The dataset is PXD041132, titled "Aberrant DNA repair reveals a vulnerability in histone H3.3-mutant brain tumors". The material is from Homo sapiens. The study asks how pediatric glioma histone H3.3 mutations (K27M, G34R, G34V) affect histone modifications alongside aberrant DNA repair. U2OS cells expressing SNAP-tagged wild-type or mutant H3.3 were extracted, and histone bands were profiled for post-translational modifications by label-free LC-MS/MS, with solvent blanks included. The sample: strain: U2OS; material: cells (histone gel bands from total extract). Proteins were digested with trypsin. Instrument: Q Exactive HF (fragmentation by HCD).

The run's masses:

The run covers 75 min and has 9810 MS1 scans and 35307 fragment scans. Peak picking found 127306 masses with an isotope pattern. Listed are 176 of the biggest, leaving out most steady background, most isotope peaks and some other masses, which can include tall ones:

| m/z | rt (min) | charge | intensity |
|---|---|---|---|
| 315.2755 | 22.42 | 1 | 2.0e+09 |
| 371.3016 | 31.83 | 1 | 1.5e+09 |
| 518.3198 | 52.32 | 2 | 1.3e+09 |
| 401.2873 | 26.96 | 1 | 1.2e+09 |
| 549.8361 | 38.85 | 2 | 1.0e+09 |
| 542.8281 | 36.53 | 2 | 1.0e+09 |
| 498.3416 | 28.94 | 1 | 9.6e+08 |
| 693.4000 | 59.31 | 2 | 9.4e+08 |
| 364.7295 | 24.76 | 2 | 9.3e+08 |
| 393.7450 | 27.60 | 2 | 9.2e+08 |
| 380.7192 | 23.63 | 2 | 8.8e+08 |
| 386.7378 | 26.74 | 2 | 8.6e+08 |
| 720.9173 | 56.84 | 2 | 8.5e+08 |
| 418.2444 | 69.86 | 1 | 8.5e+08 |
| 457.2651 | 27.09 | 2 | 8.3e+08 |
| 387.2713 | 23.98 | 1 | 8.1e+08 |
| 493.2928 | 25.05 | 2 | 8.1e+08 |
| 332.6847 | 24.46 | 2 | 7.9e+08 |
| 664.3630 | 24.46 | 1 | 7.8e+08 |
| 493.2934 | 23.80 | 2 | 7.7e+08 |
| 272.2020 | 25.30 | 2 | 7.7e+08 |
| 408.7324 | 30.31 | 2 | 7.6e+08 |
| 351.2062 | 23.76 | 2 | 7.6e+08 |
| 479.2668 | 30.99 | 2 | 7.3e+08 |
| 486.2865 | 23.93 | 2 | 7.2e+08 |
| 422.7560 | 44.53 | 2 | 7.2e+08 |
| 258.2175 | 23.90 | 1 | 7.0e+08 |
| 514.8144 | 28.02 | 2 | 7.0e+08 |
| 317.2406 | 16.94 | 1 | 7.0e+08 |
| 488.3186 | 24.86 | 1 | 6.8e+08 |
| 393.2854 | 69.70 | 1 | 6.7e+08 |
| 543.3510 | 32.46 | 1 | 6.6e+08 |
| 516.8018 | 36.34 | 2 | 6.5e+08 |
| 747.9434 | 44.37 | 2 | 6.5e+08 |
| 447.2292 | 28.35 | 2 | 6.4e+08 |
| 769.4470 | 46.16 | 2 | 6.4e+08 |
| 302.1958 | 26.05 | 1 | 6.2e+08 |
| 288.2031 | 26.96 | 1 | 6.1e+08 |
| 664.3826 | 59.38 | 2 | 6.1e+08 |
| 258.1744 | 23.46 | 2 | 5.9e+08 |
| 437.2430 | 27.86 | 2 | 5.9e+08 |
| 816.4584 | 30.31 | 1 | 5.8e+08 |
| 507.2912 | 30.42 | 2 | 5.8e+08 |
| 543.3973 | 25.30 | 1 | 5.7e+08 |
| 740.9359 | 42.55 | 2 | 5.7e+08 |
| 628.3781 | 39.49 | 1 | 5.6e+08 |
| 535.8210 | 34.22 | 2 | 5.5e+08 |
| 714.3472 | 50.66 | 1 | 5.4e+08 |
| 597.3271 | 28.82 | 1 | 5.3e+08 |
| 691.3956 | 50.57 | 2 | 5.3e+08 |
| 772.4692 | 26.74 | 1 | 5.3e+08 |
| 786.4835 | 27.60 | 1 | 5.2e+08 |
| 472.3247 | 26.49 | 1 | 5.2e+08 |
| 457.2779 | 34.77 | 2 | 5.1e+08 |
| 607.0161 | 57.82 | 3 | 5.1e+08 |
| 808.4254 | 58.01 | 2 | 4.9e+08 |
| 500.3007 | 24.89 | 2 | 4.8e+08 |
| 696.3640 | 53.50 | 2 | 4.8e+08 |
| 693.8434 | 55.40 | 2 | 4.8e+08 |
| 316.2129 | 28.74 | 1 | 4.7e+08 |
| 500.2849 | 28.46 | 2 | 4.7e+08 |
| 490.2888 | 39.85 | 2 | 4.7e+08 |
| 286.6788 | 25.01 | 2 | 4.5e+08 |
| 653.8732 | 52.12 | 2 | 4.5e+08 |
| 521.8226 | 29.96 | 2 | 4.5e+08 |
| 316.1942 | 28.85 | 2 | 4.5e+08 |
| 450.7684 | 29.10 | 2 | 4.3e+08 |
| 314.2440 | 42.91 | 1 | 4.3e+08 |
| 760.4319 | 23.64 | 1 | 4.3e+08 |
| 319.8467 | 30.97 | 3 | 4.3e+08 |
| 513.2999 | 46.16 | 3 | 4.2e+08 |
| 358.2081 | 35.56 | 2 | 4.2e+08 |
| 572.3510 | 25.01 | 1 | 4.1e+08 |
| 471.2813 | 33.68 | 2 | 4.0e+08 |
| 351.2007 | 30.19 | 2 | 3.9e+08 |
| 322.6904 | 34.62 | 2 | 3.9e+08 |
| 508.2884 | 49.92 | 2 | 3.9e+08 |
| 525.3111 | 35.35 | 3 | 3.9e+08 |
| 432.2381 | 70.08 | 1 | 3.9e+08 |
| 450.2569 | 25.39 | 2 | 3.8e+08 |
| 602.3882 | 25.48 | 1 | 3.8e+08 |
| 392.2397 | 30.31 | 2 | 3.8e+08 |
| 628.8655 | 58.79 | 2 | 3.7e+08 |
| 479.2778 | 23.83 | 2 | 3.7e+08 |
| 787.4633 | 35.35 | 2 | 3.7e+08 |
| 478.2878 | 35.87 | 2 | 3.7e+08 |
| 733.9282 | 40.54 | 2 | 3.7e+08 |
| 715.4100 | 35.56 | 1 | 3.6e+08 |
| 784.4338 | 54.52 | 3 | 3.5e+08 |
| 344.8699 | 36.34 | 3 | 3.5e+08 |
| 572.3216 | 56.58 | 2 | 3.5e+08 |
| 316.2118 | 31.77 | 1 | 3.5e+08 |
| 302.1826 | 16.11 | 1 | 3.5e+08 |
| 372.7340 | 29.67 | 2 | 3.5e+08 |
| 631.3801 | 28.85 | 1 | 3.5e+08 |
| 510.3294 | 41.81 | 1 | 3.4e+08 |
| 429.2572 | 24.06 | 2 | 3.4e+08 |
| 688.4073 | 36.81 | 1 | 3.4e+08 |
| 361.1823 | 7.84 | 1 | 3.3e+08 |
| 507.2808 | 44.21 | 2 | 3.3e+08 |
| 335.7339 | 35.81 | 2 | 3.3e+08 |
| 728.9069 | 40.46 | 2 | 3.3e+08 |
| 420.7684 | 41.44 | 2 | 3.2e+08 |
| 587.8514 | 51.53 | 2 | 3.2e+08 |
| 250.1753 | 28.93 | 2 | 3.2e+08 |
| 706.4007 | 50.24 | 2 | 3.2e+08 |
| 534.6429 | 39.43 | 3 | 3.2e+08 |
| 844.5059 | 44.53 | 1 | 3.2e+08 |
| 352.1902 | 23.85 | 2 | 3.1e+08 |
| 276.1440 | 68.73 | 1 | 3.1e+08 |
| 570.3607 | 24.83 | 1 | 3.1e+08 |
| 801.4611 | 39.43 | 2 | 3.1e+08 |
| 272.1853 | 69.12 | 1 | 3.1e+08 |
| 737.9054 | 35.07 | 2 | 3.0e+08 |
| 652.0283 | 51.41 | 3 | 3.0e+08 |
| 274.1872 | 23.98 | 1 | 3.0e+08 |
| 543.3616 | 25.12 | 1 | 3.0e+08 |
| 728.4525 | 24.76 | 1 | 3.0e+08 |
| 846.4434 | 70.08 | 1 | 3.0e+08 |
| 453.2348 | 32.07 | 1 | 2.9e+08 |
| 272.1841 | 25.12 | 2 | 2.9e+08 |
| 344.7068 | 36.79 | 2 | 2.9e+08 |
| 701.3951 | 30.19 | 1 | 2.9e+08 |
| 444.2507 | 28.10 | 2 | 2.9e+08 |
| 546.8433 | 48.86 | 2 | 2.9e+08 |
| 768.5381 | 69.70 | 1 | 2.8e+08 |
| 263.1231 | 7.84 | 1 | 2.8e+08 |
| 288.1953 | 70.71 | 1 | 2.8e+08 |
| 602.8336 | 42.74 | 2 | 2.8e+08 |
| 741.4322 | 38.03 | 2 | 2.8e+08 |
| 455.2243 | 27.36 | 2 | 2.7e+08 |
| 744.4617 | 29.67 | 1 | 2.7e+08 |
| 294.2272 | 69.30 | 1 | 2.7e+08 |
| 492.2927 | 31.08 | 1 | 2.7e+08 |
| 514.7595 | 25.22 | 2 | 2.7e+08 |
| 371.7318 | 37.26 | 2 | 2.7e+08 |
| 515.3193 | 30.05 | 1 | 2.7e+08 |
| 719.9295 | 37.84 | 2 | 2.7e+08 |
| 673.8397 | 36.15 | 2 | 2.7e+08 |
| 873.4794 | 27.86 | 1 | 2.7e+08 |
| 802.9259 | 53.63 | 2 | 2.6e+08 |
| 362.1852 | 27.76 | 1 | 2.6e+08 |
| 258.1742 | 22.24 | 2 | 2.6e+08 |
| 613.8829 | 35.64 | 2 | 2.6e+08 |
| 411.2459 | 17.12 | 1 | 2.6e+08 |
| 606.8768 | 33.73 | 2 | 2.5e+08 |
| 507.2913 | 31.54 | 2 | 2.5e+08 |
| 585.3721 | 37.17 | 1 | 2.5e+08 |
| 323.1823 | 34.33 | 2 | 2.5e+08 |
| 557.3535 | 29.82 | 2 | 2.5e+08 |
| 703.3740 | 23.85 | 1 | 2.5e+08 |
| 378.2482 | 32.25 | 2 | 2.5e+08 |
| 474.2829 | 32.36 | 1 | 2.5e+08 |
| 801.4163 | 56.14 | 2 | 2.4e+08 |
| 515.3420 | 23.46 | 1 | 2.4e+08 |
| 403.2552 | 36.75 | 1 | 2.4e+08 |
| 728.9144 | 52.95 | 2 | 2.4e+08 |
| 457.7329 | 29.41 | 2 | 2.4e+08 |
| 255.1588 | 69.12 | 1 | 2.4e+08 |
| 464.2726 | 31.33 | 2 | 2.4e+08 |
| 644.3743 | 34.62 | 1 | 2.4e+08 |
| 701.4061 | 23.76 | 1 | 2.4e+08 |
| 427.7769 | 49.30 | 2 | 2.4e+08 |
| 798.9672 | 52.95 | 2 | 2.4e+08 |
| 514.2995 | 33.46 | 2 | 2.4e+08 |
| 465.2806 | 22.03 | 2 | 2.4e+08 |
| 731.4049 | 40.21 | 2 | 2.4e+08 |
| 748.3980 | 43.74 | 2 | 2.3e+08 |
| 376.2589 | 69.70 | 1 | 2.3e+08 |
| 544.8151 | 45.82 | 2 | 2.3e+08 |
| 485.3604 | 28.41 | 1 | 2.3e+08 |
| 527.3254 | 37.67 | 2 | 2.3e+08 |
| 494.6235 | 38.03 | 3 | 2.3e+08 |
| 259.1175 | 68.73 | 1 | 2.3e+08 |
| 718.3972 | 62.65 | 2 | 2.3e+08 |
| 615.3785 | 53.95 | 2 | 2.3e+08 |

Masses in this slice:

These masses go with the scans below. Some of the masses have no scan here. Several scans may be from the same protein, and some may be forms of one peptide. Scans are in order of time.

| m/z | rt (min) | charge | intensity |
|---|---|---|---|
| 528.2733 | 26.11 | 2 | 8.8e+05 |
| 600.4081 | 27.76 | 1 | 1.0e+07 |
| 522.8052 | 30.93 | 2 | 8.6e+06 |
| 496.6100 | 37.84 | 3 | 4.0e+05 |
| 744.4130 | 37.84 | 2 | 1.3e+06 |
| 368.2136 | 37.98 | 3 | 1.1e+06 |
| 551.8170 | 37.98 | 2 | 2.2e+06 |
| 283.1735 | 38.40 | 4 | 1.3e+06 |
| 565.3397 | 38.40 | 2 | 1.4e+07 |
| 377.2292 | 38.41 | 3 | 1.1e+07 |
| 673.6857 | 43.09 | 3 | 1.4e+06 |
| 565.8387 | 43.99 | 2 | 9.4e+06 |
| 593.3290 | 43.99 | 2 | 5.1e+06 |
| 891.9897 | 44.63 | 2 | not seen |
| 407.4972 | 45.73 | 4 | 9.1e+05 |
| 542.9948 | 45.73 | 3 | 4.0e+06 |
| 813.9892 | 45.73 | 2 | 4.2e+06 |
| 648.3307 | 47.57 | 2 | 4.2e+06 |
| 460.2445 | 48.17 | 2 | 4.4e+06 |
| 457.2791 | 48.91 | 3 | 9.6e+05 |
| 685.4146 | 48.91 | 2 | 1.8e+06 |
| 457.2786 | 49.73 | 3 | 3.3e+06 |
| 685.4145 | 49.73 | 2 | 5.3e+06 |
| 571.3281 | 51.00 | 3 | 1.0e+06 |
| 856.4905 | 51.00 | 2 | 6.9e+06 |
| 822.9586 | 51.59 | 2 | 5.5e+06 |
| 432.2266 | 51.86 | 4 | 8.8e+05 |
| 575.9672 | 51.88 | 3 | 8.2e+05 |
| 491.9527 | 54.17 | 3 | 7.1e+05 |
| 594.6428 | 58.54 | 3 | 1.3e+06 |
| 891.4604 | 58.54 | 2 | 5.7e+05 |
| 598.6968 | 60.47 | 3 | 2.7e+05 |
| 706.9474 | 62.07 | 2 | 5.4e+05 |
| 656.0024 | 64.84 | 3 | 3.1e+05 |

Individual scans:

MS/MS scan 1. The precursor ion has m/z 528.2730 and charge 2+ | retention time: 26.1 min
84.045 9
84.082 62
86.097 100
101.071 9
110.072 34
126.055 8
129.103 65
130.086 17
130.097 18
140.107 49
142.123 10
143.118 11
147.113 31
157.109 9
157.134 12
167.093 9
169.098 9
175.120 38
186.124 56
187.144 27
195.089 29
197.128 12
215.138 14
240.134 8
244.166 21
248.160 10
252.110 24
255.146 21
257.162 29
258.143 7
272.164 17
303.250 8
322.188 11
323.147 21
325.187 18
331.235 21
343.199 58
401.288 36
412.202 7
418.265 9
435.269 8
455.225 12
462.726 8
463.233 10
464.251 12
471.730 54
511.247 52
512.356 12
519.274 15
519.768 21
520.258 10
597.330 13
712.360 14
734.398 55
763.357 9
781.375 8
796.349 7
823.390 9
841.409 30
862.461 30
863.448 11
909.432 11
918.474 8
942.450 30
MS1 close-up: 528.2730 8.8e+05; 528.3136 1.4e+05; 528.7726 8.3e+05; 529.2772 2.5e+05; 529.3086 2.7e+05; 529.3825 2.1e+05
Leading candidate: ITEDHEK(prop)K, 0.90
Fragment annotation: 147.113 (y1), 331.235 (y2), 597.330 (y4), 712.360 (y5), 841.409 (y6), 942.450 (y7), 471.730 (y7^2), 215.138 (b2), 909.432 (b7), 455.225 (b7^2), 129.103 (y1-18), 130.086 (y1-17), 823.390 (y6-18), 412.202 (y6-18^2), 462.726 (y7-18^2), 197.128 (b2-18), 187.144 (a2), 519.274 (p-18^2), 519.768 (p-17^2), 84.045 (immonium E-18), 84.082 (immonium K-17), 86.097 (immonium L/I), 110.072 (immonium H)

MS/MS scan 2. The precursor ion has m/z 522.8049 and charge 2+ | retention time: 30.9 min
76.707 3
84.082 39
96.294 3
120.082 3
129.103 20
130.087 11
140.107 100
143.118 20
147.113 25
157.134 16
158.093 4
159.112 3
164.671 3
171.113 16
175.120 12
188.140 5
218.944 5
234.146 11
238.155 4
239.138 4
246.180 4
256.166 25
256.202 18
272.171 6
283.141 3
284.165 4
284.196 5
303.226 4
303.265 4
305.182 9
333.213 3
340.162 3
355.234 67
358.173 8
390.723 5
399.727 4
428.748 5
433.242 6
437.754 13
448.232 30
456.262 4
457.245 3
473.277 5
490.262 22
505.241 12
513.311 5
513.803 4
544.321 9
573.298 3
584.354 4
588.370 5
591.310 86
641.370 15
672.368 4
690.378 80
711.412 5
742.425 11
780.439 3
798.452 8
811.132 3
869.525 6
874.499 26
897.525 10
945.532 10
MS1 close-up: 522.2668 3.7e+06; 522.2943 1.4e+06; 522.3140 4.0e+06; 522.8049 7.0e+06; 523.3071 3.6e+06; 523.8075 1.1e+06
Leading candidate: VAK(prop)VTGGAASK, 0.90
Fragment annotation: 147.113 (y1), 234.146 (y2), 305.182 (y3), 433.242 (y5), 490.262 (y6), 591.310 (y7), 690.378 (y8), 874.499 (y9), 437.754 (y9^2), 945.532 (y10), 473.277 (y10^2), 171.113 (b2), 355.234 (b3), 129.103 (y1-18), 130.087 (y1-17), 573.298 (y7-18), 672.368 (y8-18), 428.748 (y9-18^2), 143.118 (a2), 513.803 (p-18^2), 256.166 (int(AK(prop))), 256.202 (int(K(prop)V-28)), 284.196 (int(K(prop)V)), 84.082 (immonium K-17)

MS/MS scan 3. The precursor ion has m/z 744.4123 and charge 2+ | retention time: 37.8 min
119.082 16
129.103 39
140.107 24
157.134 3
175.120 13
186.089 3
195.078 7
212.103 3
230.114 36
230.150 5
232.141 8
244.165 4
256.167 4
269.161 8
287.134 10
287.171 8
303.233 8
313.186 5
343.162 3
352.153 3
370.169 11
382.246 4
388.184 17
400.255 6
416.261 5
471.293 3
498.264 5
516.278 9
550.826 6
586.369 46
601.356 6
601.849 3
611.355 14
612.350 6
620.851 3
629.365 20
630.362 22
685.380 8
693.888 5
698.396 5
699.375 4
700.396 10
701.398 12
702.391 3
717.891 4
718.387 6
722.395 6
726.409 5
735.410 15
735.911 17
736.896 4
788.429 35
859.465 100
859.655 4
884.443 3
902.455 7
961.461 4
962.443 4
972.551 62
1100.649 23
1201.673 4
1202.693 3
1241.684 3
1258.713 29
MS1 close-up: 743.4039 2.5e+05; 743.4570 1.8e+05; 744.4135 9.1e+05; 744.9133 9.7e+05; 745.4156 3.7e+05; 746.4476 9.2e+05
Leading candidate: TQGTKIASDGLK(prop)GR, 0.90
Fragment annotation: 175.120 (y1), 232.141 (y2), 416.261 (y3), 586.369 (y5), 701.398 (y6), 788.429 (y7), 859.465 (y8), 972.551 (y9), 1100.649 (y10), 550.826 (y10^2), 601.356 (y11^2), 1258.713 (y12), 693.888 (y13^2), 230.114 (b2), 287.134 (b3), 388.184 (b4), 516.278 (b5), 629.365 (b6), 700.396 (b7), 902.455 (b9), 1241.684 (y12-17), 620.851 (y12-18^2), 685.380 (y13-17^2), 212.103 (b2-18), 370.169 (b4-18), 498.264 (b5-18), 611.355 (b6-18), 884.443 (b9-18), 735.410 (p-18^2), 735.911 (p-17^2), 186.089 (int(QG)), 230.150 (int(TK)), 269.161 (int(GTK-18)), 287.171 (int(GTK)), 400.255 (int(GTKI))

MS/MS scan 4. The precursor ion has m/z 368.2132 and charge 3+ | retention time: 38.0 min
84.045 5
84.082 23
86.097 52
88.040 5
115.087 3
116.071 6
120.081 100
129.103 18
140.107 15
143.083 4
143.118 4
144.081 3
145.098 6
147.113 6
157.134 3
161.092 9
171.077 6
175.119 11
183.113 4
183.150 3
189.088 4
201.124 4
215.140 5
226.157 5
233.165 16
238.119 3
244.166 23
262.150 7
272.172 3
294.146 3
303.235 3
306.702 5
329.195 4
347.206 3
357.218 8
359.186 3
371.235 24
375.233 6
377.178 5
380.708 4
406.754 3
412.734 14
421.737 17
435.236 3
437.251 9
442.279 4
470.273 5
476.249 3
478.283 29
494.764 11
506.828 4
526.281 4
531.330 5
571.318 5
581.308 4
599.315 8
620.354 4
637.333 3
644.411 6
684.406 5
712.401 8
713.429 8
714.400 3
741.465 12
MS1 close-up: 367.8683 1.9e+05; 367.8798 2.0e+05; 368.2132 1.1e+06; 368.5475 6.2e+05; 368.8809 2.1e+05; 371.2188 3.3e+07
Leading candidate: FLEK(prop)REPK, 0.85; something unlisted, 0.15
Fragment annotation: 147.113 (y1), 244.166 (y2), 713.429 (y5), 357.218 (y5^2), 421.737 (y6^2), 478.283 (y7^2), 129.103 (y1-18), 226.157 (y2-18), 412.734 (y6-18^2), 712.401 (b5-18), 233.165 (a2), 470.273 (int(EK(prop)R)), 599.315 (int(EK(prop)RE)), 84.045 (immonium E-18), 84.082 (immonium K-17), 86.097 (immonium L/I), 120.081 (immonium F)

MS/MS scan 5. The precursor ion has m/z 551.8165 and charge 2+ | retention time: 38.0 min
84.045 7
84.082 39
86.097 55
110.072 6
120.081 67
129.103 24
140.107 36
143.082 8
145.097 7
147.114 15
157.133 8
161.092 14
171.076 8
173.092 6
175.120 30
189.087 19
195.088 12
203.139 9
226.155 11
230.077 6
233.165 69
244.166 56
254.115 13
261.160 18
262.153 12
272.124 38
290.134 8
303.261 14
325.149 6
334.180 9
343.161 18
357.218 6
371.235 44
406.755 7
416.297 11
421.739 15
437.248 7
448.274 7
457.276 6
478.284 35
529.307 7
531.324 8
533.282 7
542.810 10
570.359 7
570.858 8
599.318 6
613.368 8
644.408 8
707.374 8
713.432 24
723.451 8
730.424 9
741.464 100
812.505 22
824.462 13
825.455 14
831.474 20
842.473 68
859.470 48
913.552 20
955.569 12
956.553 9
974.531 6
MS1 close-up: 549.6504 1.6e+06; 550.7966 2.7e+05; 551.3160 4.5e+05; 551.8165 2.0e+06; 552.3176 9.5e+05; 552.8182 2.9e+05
Same neutral mass as scan 4, at another charge and at about the same time. Shared peaks include scan 4's y1, y2, y5, y5^2, y6^2 and y7^2.
Leading candidate: FLEK(prop)REPK, 0.90
Fragment annotation: 147.114 (y1), 244.166 (y2), 529.307 (y4), 713.432 (y5), 357.218 (y5^2), 842.473 (y6), 421.739 (y6^2), 955.569 (y7), 478.284 (y7^2), 261.160 (b2), 730.424 (b5), 859.470 (b6), 129.103 (y1-18), 226.155 (y2-18), 824.462 (y6-18), 825.455 (y6-17), 233.165 (a2), 831.474 (a6), 542.810 (p-18^2), 599.318 (int(EK(prop)RE)), 84.045 (immonium E-18), 84.082 (immonium K-17), 86.097 (immonium L/I), 120.081 (immonium F)

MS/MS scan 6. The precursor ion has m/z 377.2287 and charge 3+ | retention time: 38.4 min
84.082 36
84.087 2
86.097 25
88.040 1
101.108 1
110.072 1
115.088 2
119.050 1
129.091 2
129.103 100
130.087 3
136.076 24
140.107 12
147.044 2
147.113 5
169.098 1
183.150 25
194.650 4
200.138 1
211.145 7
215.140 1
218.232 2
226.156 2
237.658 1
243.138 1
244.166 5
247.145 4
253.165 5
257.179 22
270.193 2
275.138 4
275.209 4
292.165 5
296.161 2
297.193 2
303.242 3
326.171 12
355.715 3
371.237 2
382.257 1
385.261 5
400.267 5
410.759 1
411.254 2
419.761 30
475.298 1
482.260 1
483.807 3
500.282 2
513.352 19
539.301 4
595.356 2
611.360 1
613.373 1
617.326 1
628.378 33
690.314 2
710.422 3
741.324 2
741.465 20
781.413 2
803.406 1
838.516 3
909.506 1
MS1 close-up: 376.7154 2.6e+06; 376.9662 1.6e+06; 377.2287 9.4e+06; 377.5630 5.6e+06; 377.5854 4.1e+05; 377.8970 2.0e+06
Leading candidate: YKPLDLRPK, 0.99
Fragment annotation: 147.113 (y1), 244.166 (y2), 400.267 (y3), 513.352 (y4), 257.179 (y4^2), 628.378 (y5), 741.465 (y6), 371.237 (y6^2), 838.516 (y7), 419.761 (y7^2), 483.807 (y8^2), 292.165 (b2), 617.326 (b5), 129.103 (y1-18), 130.087 (y1-17), 226.156 (y2-18), 382.257 (y3-18), 410.759 (y7-18^2), 475.298 (y8-17^2), 275.138 (b2-17), 183.150 (int(PL-28)), 211.145 (int(PL)), 270.193 (int(LR)), 326.171 (int(PLD)), 595.356 (int(PLDLR)), 84.082 (immonium K-17), 86.097 (immonium L/I), 88.040 (immonium D), 101.108 (immonium K), 136.076 (immonium Y)

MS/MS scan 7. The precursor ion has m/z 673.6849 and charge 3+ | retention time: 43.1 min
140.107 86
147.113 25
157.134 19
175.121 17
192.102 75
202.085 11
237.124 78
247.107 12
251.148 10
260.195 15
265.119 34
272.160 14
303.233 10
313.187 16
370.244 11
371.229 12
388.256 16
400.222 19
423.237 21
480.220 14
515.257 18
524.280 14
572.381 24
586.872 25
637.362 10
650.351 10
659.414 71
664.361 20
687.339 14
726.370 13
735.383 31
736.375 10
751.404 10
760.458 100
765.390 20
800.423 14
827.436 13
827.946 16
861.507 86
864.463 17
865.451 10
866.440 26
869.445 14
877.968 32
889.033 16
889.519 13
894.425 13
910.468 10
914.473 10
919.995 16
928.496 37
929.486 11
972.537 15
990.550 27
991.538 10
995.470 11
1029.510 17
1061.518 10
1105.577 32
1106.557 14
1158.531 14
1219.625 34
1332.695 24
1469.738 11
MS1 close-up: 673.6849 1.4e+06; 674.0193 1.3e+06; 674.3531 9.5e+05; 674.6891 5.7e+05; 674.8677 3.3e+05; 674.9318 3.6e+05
Leading candidate: YTTK(prop)HLNDETTSK(prop)QIK, 0.90
Fragment annotation: 147.113 (y1), 260.195 (y2), 388.256 (y3), 572.381 (y4), 659.414 (y5), 760.458 (y6), 861.507 (y7), 990.550 (y8), 1105.577 (y9), 1219.625 (y10), 1332.695 (y11), 1469.738 (y12), 735.383 (y12^2), 827.436 (y13^2), 877.968 (y14^2), 928.496 (y15^2), 265.119 (b2), 687.339 (b5), 800.423 (b6), 914.473 (b7), 1029.510 (b8), 515.257 (b8^2), 1158.531 (b9), 370.244 (y3-18), 371.229 (y3-17), 972.537 (y8-18), 726.370 (y12-18^2), 869.445 (y14-17^2), 919.995 (y15-17^2), 247.107 (b2-18), 237.124 (a2), 251.148 (int(HL)), 272.160 (int(SK(prop))), 313.187 (int(K(prop)Q)), 400.222 (int(SK(prop)Q)), 423.237 (int(TK(prop)H)), 480.220 (int(HLND)), 524.280 (int(TTK(prop)H))

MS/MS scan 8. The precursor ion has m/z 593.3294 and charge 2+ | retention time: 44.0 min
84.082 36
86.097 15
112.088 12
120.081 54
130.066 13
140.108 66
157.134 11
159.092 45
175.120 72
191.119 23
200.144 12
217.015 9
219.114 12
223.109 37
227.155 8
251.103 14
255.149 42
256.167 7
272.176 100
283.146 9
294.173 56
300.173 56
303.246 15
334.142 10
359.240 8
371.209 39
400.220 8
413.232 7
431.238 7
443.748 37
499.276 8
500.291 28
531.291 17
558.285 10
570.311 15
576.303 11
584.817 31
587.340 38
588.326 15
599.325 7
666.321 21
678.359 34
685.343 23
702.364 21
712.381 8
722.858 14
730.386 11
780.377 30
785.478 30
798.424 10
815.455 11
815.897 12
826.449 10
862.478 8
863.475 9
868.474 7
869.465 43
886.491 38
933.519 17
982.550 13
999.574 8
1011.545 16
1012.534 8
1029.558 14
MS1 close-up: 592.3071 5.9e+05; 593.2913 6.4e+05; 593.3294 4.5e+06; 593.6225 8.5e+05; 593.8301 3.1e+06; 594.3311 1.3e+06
Leading candidate: WLAIDANARR, 0.99
Fragment annotation: 175.120 (y1), 587.340 (y5), 294.173 (y5^2), 702.364 (y6), 815.455 (y7), 886.491 (y8), 443.748 (y8^2), 999.574 (y9), 500.291 (y9^2), 300.173 (b2), 371.209 (b3), 599.325 (b5), 1011.545 (b9), 499.276 (y4-17), 570.311 (y5-17), 685.343 (y6-17), 798.424 (y7-17), 868.474 (y8-18), 869.465 (y8-17), 982.550 (y9-17), 272.176 (a2), 584.817 (p-17^2), 86.097 (immonium L/I), 112.088 (immonium R-17), 159.092 (immonium W)

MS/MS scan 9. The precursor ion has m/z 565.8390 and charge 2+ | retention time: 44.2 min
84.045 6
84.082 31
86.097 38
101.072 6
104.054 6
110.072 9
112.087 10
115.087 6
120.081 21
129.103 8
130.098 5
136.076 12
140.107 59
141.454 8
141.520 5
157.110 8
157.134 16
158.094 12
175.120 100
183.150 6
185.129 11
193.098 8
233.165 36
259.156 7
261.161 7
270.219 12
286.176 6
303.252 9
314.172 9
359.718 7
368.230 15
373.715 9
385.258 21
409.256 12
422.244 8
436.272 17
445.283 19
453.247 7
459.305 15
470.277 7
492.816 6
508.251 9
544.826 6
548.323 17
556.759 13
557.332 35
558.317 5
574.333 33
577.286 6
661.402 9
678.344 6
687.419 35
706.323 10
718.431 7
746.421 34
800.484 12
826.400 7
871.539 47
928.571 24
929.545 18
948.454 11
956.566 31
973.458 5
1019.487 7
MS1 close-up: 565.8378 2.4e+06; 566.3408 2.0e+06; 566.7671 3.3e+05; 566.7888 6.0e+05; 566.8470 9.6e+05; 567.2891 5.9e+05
Leading candidate: K(prop)ERLYPLR, 0.60; (prop)-KERLYPLR, 0.30
Fragment annotation (top candidate): 175.120 (y1), 385.258 (y3), 548.323 (y4), 661.402 (y5), 409.256 (y6^2), 314.172 (b2), 470.277 (b3), 746.421 (b5), 373.715 (b5^2), 422.244 (b6^2), 956.566 (b7), 157.110 (y1-18), 158.094 (y1-17), 368.230 (y3-17), 800.484 (y6-17), 453.247 (b3-17), 157.134 (a1), 286.176 (a2), 718.431 (a5), 928.571 (a7), 557.332 (p-17^2), 84.045 (immonium E-18), 86.097 (immonium L/I), 112.087 (immonium R-17), 136.076 (immonium Y)

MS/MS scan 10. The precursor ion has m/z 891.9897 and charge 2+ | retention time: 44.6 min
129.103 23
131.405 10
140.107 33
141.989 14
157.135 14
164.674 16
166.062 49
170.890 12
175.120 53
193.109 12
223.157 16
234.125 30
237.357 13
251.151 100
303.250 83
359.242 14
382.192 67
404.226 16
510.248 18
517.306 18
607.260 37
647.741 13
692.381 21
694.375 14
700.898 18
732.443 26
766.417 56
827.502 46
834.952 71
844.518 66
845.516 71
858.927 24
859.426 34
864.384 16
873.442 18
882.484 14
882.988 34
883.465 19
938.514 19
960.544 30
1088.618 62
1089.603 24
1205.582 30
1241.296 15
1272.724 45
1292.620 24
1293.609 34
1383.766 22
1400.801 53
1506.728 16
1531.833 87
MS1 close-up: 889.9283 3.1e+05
Leading candidate: IHMQK(prop)QDLSKLQTR with an M+1 precursor, 0.90
Fragment annotation: 175.120 (y1), 404.226 (y3), 517.306 (y4), 732.443 (y6), 845.516 (y7), 960.544 (y8), 1088.618 (y9), 1272.724 (y10), 1400.801 (y11), 700.898 (y11^2), 1531.833 (y12), 766.417 (y12^2), 834.952 (y13^2), 251.151 (b2), 382.192 (b3), 510.248 (b4), 694.375 (b5), 827.502 (y7-18), 1383.766 (y11-17), 692.381 (y11-17^2), 223.157 (a2), 882.484 (p-18^2), 882.988 (p-17^2)

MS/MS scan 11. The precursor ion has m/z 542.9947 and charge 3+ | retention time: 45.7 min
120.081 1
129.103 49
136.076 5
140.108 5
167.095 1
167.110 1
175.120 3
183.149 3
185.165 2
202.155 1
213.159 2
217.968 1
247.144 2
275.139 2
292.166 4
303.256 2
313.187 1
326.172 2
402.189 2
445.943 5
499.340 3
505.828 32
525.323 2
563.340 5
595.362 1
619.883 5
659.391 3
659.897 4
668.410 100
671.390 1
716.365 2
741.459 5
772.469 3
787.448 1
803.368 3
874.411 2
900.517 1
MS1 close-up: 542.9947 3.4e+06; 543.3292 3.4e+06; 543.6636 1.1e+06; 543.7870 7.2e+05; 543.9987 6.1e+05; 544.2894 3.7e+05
Compared with scan 6, this peptide measures about 497.30 Da heavier. Recurring here: scan 6's b2. Shifted by that mass, divided by the ion's charge: scan 6's y2 to 741.459 (y5 here), y4^2 to 505.828 (y7^2 here), y6^2 to 619.883 (y9^2 here), y7^2 to 668.410 (y10^2 here).
Leading candidate: YKPLDLRPK(prop)K(prop)TR, 0.90
Fragment annotation: 175.120 (y1), 741.459 (y5), 505.828 (y7^2), 563.340 (y8^2), 619.883 (y9^2), 668.410 (y10^2), 445.943 (y10^3), 292.166 (b2), 659.897 (y10-17^2), 275.139 (b2-17), 326.172 (int(PLD)), 595.362 (int(PLDLR)), 136.076 (immonium Y)

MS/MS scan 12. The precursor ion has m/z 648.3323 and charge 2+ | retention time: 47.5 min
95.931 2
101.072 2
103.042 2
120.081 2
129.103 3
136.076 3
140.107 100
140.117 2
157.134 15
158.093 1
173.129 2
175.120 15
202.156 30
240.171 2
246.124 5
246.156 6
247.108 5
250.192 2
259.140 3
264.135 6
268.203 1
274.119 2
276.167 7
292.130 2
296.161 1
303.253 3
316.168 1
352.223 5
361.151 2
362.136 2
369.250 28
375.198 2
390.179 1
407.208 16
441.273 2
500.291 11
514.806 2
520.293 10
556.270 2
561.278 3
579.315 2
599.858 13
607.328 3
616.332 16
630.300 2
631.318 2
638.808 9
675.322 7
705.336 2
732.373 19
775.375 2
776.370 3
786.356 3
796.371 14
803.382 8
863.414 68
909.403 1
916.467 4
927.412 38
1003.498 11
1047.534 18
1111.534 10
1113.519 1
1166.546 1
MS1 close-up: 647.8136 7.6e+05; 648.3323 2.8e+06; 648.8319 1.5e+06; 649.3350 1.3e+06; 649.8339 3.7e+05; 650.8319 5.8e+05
Leading candidate: K(prop)K(prop)MM(ox)EIMTR, 0.85; something unlisted, 0.15
Fragment annotation: 175.120 (y1), 276.167 (y2), 407.208 (y3), 520.293 (y4), 796.371 (y6), 927.412 (y7), 1111.534 (y8), 556.270 (y8^2), 369.250 (b2), 500.291 (b3), 776.370 (b5), 561.278 (b8^2), 158.093 (y1-17), 259.140 (y2-17), 390.179 (y3-17), 631.318 (y5-18), 316.168 (y5-18^2), 732.373 (y6-64), 863.414 (y7-64), 909.403 (y7-18), 1047.534 (y8-64), 352.223 (b2-17), 630.300 (b4-17), 157.134 (a1), 616.332 (p-64^2)

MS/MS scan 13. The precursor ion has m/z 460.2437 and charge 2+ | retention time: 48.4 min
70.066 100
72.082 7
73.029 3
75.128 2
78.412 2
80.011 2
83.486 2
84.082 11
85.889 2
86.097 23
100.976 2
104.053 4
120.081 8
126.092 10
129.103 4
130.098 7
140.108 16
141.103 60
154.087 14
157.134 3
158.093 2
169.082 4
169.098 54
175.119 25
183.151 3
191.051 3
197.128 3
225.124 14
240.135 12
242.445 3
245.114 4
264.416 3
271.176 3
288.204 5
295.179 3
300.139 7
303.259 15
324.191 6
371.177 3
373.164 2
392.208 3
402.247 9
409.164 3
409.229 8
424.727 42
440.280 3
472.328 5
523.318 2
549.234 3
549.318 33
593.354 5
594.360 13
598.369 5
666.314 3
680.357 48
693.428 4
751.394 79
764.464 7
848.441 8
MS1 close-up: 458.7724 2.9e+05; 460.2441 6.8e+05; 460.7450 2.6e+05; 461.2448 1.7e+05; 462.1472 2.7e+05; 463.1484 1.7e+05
Leading candidate: APAMFNIR, 0.99
Fragment annotation: 175.119 (y1), 288.204 (y2), 402.247 (y3), 549.318 (y4), 680.357 (y5), 751.394 (y6), 848.441 (y7), 424.727 (y7^2), 169.098 (b2), 240.135 (b3), 371.177 (b4), 158.093 (y1-17), 271.176 (y2-17), 141.103 (a2), 300.139 (int(PAM)), 70.066 (immonium P), 86.097 (immonium L/I), 104.053 (immonium M), 120.081 (immonium F)

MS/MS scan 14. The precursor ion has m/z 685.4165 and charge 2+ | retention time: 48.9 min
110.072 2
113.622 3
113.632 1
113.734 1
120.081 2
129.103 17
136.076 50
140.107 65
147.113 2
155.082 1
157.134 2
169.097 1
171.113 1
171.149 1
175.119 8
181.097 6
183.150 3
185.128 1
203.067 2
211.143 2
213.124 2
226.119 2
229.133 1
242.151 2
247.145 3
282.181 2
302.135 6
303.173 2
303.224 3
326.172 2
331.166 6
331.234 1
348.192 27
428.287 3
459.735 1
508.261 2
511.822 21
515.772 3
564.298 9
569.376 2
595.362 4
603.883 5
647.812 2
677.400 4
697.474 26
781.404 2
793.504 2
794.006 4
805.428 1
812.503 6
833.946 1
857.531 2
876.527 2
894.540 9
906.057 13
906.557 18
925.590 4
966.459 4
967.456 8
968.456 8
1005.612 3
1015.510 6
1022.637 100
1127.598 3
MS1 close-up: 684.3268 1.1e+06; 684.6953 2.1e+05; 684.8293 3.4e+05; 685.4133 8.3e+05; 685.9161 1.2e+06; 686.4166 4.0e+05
Leading candidate: YK(prop)PLDLRPK(prop)K, 0.90
Fragment annotation: 147.113 (y1), 331.234 (y2), 428.287 (y3), 697.474 (y5), 812.503 (y6), 925.590 (y7), 1022.637 (y8), 511.822 (y8^2), 603.883 (y9^2), 348.192 (b2), 129.103 (y1-18), 1005.612 (y8-17), 331.166 (b2-17), 183.150 (int(PL-28)), 211.143 (int(PL)), 282.181 (int(K(prop)P)), 326.172 (int(PLD)), 595.362 (int(PLDLR)), 136.076 (immonium Y)

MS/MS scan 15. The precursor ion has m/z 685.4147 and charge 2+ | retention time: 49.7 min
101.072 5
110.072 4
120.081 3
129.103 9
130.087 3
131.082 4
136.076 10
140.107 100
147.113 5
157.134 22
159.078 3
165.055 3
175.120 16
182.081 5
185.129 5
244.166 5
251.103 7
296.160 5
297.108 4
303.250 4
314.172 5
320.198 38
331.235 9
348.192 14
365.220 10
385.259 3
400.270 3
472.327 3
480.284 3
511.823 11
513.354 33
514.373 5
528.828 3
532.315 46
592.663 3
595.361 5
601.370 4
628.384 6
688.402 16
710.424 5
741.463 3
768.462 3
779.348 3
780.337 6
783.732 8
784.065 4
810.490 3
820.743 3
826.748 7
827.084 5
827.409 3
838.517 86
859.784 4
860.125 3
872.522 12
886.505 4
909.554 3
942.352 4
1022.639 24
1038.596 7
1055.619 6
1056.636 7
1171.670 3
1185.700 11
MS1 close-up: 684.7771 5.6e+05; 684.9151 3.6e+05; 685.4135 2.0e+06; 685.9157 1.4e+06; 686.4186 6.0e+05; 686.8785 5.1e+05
Compared with scan 6, the neutral mass is about 240.15 Da heavier. Recurring here: scan 6's y1, y2, y3, y4, y5, y6 and y7. Shifted by that mass: that scan's b2 to 532.315 (b3 here).
Leading candidate: K(prop)YK(prop)PLDLRPK, 0.90
Fragment annotation: 147.113 (y1), 244.166 (y2), 400.270 (y3), 513.354 (y4), 628.384 (y5), 741.463 (y6), 838.517 (y7), 1022.639 (y8), 511.823 (y8^2), 1185.700 (y9), 348.192 (b2), 532.315 (b3), 129.103 (y1-18), 130.087 (y1-17), 157.134 (a1), 320.198 (a2), 595.361 (int(PLDLR)), 136.076 (immonium Y)

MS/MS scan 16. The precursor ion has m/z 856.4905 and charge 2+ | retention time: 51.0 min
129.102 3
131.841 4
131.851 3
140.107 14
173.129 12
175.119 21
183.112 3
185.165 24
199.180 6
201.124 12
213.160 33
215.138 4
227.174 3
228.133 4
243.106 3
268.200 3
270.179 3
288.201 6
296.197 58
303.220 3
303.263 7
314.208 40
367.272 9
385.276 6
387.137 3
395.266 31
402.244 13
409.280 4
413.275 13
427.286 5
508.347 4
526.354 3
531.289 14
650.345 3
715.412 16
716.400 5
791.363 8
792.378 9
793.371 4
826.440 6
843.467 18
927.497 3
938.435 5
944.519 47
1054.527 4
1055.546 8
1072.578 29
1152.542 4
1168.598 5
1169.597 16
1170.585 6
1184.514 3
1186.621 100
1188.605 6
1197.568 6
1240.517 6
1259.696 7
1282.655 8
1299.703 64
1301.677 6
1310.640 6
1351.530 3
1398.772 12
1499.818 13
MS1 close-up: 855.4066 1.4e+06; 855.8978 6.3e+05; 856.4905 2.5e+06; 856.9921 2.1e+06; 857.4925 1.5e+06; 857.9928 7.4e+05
Leading candidate: VLTVINQTQK(prop)ENLR, 0.90
Fragment annotation: 175.119 (y1), 288.201 (y2), 402.244 (y3), 531.289 (y4), 715.412 (y5), 843.467 (y6), 944.519 (y7), 1072.578 (y8), 1186.621 (y9), 1299.703 (y10), 650.345 (y10^2), 1398.772 (y11), 1499.818 (y12), 213.160 (b2), 314.208 (b3), 413.275 (b4), 526.354 (b5), 826.440 (y6-17), 927.497 (y7-17), 1055.546 (y8-17), 1168.598 (y9-18), 1169.597 (y9-17), 296.197 (b3-18), 395.266 (b4-18), 508.347 (b5-18), 185.165 (a2), 173.129 (int(TV-28)), 183.112 (int(TV-18)), 201.124 (int(TV)), 215.138 (int(LT)), 228.133 (int(IN))

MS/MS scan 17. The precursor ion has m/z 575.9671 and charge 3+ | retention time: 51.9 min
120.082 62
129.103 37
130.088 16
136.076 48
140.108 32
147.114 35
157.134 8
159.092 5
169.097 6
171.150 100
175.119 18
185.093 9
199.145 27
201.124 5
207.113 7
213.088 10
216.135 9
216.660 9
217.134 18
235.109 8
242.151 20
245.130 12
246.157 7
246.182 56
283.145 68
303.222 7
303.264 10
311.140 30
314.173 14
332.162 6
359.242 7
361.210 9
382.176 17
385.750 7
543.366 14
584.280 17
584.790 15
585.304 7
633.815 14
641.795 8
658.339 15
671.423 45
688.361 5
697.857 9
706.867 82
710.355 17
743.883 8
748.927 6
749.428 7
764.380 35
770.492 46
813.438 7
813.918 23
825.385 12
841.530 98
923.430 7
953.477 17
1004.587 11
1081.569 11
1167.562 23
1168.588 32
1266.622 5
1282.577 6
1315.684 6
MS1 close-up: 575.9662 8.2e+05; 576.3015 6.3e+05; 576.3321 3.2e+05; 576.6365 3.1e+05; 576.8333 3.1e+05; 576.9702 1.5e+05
Leading candidate: VVDPFSKKDWYDVK, 0.99
Fragment annotation: 147.114 (y1), 246.182 (y2), 361.210 (y3), 710.355 (y5), 825.385 (y6), 953.477 (y7), 1081.569 (y8), 1315.684 (y10), 658.339 (y10^2), 706.867 (y11^2), 764.380 (y12^2), 813.918 (y13^2), 199.145 (b2), 314.173 (b3), 129.103 (y1-18), 130.088 (y1-17), 697.857 (y11-18^2), 171.150 (a2), 185.093 (int(DP-28)), 207.113 (int(FS-28)), 213.088 (int(DP)), 216.135 (int(SK)), 217.134 (int(PF-28)), 235.109 (int(FS)), 245.130 (int(PF)), 332.162 (int(PFS)), 120.082 (immonium F), 136.076 (immonium Y), 159.092 (immonium W)

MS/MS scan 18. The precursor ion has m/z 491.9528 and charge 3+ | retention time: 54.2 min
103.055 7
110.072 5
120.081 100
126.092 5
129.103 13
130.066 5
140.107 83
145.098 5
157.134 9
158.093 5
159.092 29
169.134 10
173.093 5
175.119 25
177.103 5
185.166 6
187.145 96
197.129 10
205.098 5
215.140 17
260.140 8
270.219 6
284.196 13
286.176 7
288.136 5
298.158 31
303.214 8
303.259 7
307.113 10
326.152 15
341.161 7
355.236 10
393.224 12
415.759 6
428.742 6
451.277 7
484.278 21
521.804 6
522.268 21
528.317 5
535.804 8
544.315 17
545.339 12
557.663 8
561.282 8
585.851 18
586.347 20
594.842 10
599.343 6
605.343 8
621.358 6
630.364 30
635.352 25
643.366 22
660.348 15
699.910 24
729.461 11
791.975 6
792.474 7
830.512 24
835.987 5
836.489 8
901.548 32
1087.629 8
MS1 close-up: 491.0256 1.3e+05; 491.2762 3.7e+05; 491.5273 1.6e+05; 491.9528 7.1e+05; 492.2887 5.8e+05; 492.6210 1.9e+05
Leading candidate: TLATWATK(prop)ELRK, 0.90
Fragment annotation: 303.214 (y2), 545.339 (y4), 729.461 (y5), 830.512 (y6), 415.759 (y6^2), 901.548 (y7), 451.277 (y7^2), 1087.629 (y8), 544.315 (y8^2), 594.842 (y9^2), 630.364 (y10^2), 215.140 (b2), 286.176 (b3), 129.103 (y1-18), 528.317 (y4-17), 535.804 (y8-17^2), 621.358 (y10-18^2), 197.129 (b2-18), 187.145 (a2), 159.092 (immonium W)

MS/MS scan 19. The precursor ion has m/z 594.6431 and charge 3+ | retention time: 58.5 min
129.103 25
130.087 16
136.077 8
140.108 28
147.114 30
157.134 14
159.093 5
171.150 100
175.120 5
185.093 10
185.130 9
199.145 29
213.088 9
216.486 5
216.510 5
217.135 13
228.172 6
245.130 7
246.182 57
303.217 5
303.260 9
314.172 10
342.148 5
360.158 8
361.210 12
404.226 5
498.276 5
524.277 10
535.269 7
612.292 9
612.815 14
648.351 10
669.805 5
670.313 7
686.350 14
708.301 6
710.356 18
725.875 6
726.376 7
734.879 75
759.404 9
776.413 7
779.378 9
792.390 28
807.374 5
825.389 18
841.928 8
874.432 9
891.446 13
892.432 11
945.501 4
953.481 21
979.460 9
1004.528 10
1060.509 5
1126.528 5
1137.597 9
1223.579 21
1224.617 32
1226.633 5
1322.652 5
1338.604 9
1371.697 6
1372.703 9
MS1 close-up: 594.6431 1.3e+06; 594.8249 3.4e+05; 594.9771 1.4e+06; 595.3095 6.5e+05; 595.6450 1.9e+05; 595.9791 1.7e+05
Compared with scan 17, this peptide measures about 56.03 Da heavier. Recurring here: scan 17's b2, b3, y1, y2, y3, y5, y6 and y7. Shifted by that mass, divided by the ion's charge: scan 17's y8 to 1137.597, y10 to 1371.697, y10^2 to 686.350, y11^2 to 734.879, y12^2 to 792.390.
Leading candidate: VVDPFSK(prop)KDWYDVK, 0.90
Fragment annotation: 147.114 (y1), 246.182 (y2), 361.210 (y3), 524.277 (y4), 710.356 (y5), 825.389 (y6), 953.481 (y7), 1137.597 (y8), 1224.617 (y9), 612.815 (y9^2), 1371.697 (y10), 686.350 (y10^2), 734.879 (y11^2), 792.390 (y12^2), 841.928 (y13^2), 199.145 (b2), 314.172 (b3), 129.103 (y1-18), 130.087 (y1-17), 228.172 (y2-18), 807.374 (y6-18), 725.875 (y11-18^2), 726.376 (y11-17^2), 171.150 (a2), 185.093 (int(DP-28)), 213.088 (int(DP)), 217.135 (int(PF-28)), 245.130 (int(PF)), 360.158 (int(DPF)), 759.404 (int(PFSK(prop)KD)), 136.077 (immonium Y), 159.093 (immonium W), 1372.703 (y10 13C)

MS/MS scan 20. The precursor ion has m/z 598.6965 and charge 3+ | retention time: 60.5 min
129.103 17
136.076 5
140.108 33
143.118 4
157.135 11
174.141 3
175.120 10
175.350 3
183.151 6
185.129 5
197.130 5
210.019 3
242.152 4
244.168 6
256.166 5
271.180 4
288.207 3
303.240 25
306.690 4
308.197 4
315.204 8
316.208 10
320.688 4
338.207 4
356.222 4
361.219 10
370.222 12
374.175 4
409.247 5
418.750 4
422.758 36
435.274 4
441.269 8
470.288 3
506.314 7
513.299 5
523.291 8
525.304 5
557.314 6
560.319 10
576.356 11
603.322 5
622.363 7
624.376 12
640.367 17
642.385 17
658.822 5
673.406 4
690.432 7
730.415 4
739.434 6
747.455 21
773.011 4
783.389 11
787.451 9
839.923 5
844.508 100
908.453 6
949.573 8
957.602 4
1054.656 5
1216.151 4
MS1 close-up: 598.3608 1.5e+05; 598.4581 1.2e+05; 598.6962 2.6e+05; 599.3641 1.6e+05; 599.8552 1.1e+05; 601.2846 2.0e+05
Leading candidate: ESKVVVPPLPGK(prop)AFLR with an M+1 precursor, 0.90
Fragment annotation: 175.120 (y1), 288.207 (y2), 435.274 (y3), 506.314 (y4), 690.432 (y5), 747.455 (y6), 844.508 (y7), 422.758 (y7^2), 957.602 (y8), 1054.656 (y9), 576.356 (y10^2), 642.385 (b6), 739.434 (b7), 370.222 (b7^2), 418.750 (b8^2), 949.573 (b9), 271.180 (y2-17), 673.406 (y5-17), 525.304 (b5-18), 624.376 (b6-18), 361.219 (b7-18^2), 197.130 (int(VP)), 242.152 (int(GK(prop))), 256.166 (int(K(prop)A)), 308.197 (int(PPL)), 315.204 (int(SKV)), 557.314 (int(PGK(prop)AF))

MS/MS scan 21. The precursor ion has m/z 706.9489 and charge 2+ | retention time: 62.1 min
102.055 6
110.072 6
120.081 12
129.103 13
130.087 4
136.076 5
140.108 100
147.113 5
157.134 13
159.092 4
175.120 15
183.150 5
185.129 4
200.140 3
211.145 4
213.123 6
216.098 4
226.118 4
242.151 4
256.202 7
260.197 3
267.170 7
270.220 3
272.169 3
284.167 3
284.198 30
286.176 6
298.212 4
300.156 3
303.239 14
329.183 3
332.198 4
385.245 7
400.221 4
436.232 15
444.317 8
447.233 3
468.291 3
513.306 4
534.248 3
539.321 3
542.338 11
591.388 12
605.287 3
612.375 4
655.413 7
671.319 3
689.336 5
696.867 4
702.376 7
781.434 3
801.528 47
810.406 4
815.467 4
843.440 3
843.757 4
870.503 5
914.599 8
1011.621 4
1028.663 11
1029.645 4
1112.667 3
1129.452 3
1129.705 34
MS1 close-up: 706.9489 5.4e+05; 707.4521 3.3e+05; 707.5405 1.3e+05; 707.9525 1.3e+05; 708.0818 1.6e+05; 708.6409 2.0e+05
Leading candidate: VK(prop)TNLPIFK(prop)LK, 0.90
Fragment annotation: 147.113 (y1), 260.197 (y2), 444.317 (y3), 591.388 (y4), 801.528 (y6), 914.599 (y7), 1028.663 (y8), 1129.705 (y9), 284.198 (b2), 385.245 (b3), 612.375 (b5), 129.103 (y1-18), 130.087 (y1-17), 1011.621 (y8-17), 1112.667 (y9-17), 267.170 (b2-17), 256.202 (a2), 329.183 (int(TNL)), 400.221 (int(K(prop)TN)), 513.306 (int(K(prop)TNL)), 542.338 (int(PIFK(prop))), 120.081 (immonium F)

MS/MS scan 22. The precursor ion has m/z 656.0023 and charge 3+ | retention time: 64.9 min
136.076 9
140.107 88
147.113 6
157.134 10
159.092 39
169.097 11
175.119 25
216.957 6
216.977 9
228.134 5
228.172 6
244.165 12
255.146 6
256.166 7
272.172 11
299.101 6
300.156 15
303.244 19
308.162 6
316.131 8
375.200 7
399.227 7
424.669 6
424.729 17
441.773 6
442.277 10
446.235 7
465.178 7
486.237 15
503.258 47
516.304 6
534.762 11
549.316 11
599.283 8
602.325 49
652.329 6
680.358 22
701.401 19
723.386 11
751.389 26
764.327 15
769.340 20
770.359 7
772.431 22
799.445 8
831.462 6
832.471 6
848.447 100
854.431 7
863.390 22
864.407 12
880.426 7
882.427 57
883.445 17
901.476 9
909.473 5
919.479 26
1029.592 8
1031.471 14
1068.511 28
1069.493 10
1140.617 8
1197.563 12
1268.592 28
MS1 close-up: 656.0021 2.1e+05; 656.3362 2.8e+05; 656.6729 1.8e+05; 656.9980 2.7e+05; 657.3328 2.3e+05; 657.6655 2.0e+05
Against scan 13, the neutral mass is about 1046.51 Da heavier. The peaks in common include scan 13's y1, y4, y5, y6, y7 and y7^2.
Leading candidate: K(prop)DWYDVK(prop)APAMFNIR, 0.85; something unlisted, 0.15
Fragment annotation: 175.119 (y1), 549.316 (y4), 680.358 (y5), 751.389 (y6), 848.447 (y7), 424.729 (y7^2), 919.479 (y8), 300.156 (b2), 486.237 (b3), 764.327 (b5), 863.390 (b6), 882.427 (y14-18^2), 157.134 (a1), 399.227 (int(DVK(prop))), 465.178 (int(DWY)), 136.076 (immonium Y), 159.092 (immonium W)

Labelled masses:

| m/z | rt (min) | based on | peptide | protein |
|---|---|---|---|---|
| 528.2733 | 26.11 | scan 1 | ITEDHEK(prop)K | RPF2 |
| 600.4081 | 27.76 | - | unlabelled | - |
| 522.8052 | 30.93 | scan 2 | VAK(prop)VTGGAASK | RPL35 |
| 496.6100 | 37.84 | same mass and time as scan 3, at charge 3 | TQGTKIASDGLK(prop)GR | RPS3A |
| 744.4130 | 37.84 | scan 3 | TQGTKIASDGLK(prop)GR | RPS3A |
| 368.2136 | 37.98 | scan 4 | FLEK(prop)REPK | RPF2 |
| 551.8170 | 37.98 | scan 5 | FLEK(prop)REPK | RPF2 |
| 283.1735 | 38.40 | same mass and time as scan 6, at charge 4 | YKPLDLRPK | RPL35 |
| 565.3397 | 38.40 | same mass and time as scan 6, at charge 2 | YKPLDLRPK | RPL35 |
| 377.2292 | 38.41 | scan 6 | YKPLDLRPK | RPL35 |
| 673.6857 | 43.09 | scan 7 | YTTK(prop)HLNDETTSK(prop)QIK | CYRIB |
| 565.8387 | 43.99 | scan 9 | K(prop)ERLYPLR (site uncertain) | RPL35 |
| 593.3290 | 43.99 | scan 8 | WLAIDANARR | KPNB1 |
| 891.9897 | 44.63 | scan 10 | IHMQK(prop)QDLSKLQTR with an M+1 precursor | RPF2 |
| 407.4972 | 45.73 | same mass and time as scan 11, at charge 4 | YKPLDLRPK(prop)K(prop)TR | RPL35 |
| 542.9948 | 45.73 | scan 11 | YKPLDLRPK(prop)K(prop)TR | RPL35 |
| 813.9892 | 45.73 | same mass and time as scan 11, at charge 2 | YKPLDLRPK(prop)K(prop)TR | RPL35 |
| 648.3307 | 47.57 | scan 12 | K(prop)K(prop)MM(ox)EIMTR | RPS3A |
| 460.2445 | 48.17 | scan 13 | APAMFNIR | RPS3A |
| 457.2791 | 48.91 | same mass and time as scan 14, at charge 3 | YK(prop)PLDLRPK(prop)K | RPL35 |
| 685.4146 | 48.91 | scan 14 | YK(prop)PLDLRPK(prop)K | RPL35 |
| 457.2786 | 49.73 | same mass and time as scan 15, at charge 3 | K(prop)YK(prop)PLDLRPK | RPL35 |
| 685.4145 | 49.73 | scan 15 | K(prop)YK(prop)PLDLRPK | RPL35 |
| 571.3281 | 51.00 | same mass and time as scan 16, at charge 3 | VLTVINQTQK(prop)ENLR | RPL35 |
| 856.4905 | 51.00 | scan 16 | VLTVINQTQK(prop)ENLR | RPL35 |
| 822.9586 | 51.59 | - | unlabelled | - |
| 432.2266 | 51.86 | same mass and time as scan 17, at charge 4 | VVDPFSKKDWYDVK | RPS3A |
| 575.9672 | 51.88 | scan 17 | VVDPFSKKDWYDVK | RPS3A |
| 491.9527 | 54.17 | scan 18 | TLATWATK(prop)ELRK | KPNB1 |
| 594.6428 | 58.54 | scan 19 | VVDPFSK(prop)KDWYDVK | RPS3A |
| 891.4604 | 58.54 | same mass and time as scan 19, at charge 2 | VVDPFSK(prop)KDWYDVK | RPS3A |
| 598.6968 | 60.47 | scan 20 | ESKVVVPPLPGK(prop)AFLR with an M+1 precursor | SNX3 |
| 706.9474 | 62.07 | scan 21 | VK(prop)TNLPIFK(prop)LK | SNX3 |
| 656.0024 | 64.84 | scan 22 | K(prop)DWYDVK(prop)APAMFNIR | RPS3A |

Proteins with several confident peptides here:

- Scans 1, 4, 5 and 10: 3 peptides of Ribosome production factor 2 homolog (RPF2, Q9H7B2). These scans cover residues 18-25, 266-279 and 292-299 of its 306 residues.
- Scans 2, 6, 9, 11, 14, 15 and 16: 7 peptides of Large ribosomal subunit protein uL29 (RPL35, P42766). These scans cover residues 33-43, 57-70, 77-89 and 110-117 of its 123 residues.
- Scans 3, 12, 13, 17, 19 and 22: 5 peptides of Small ribosomal subunit protein eS1 (RPS3A, P61247). These scans cover residues 21-42, 52-65 and 166-174 of its 264 residues.
- Scans 8 and 18: 2 peptides of Importin subunit beta-1 (KPNB1, Q14974). These scans cover residues 80-89 and 860-871 of its 876 residues.
- Scans 20 and 21: 2 peptides of Sorting nexin-3 (SNX3, O60493). These scans cover residues 53-63 and 84-99 of its 162 residues.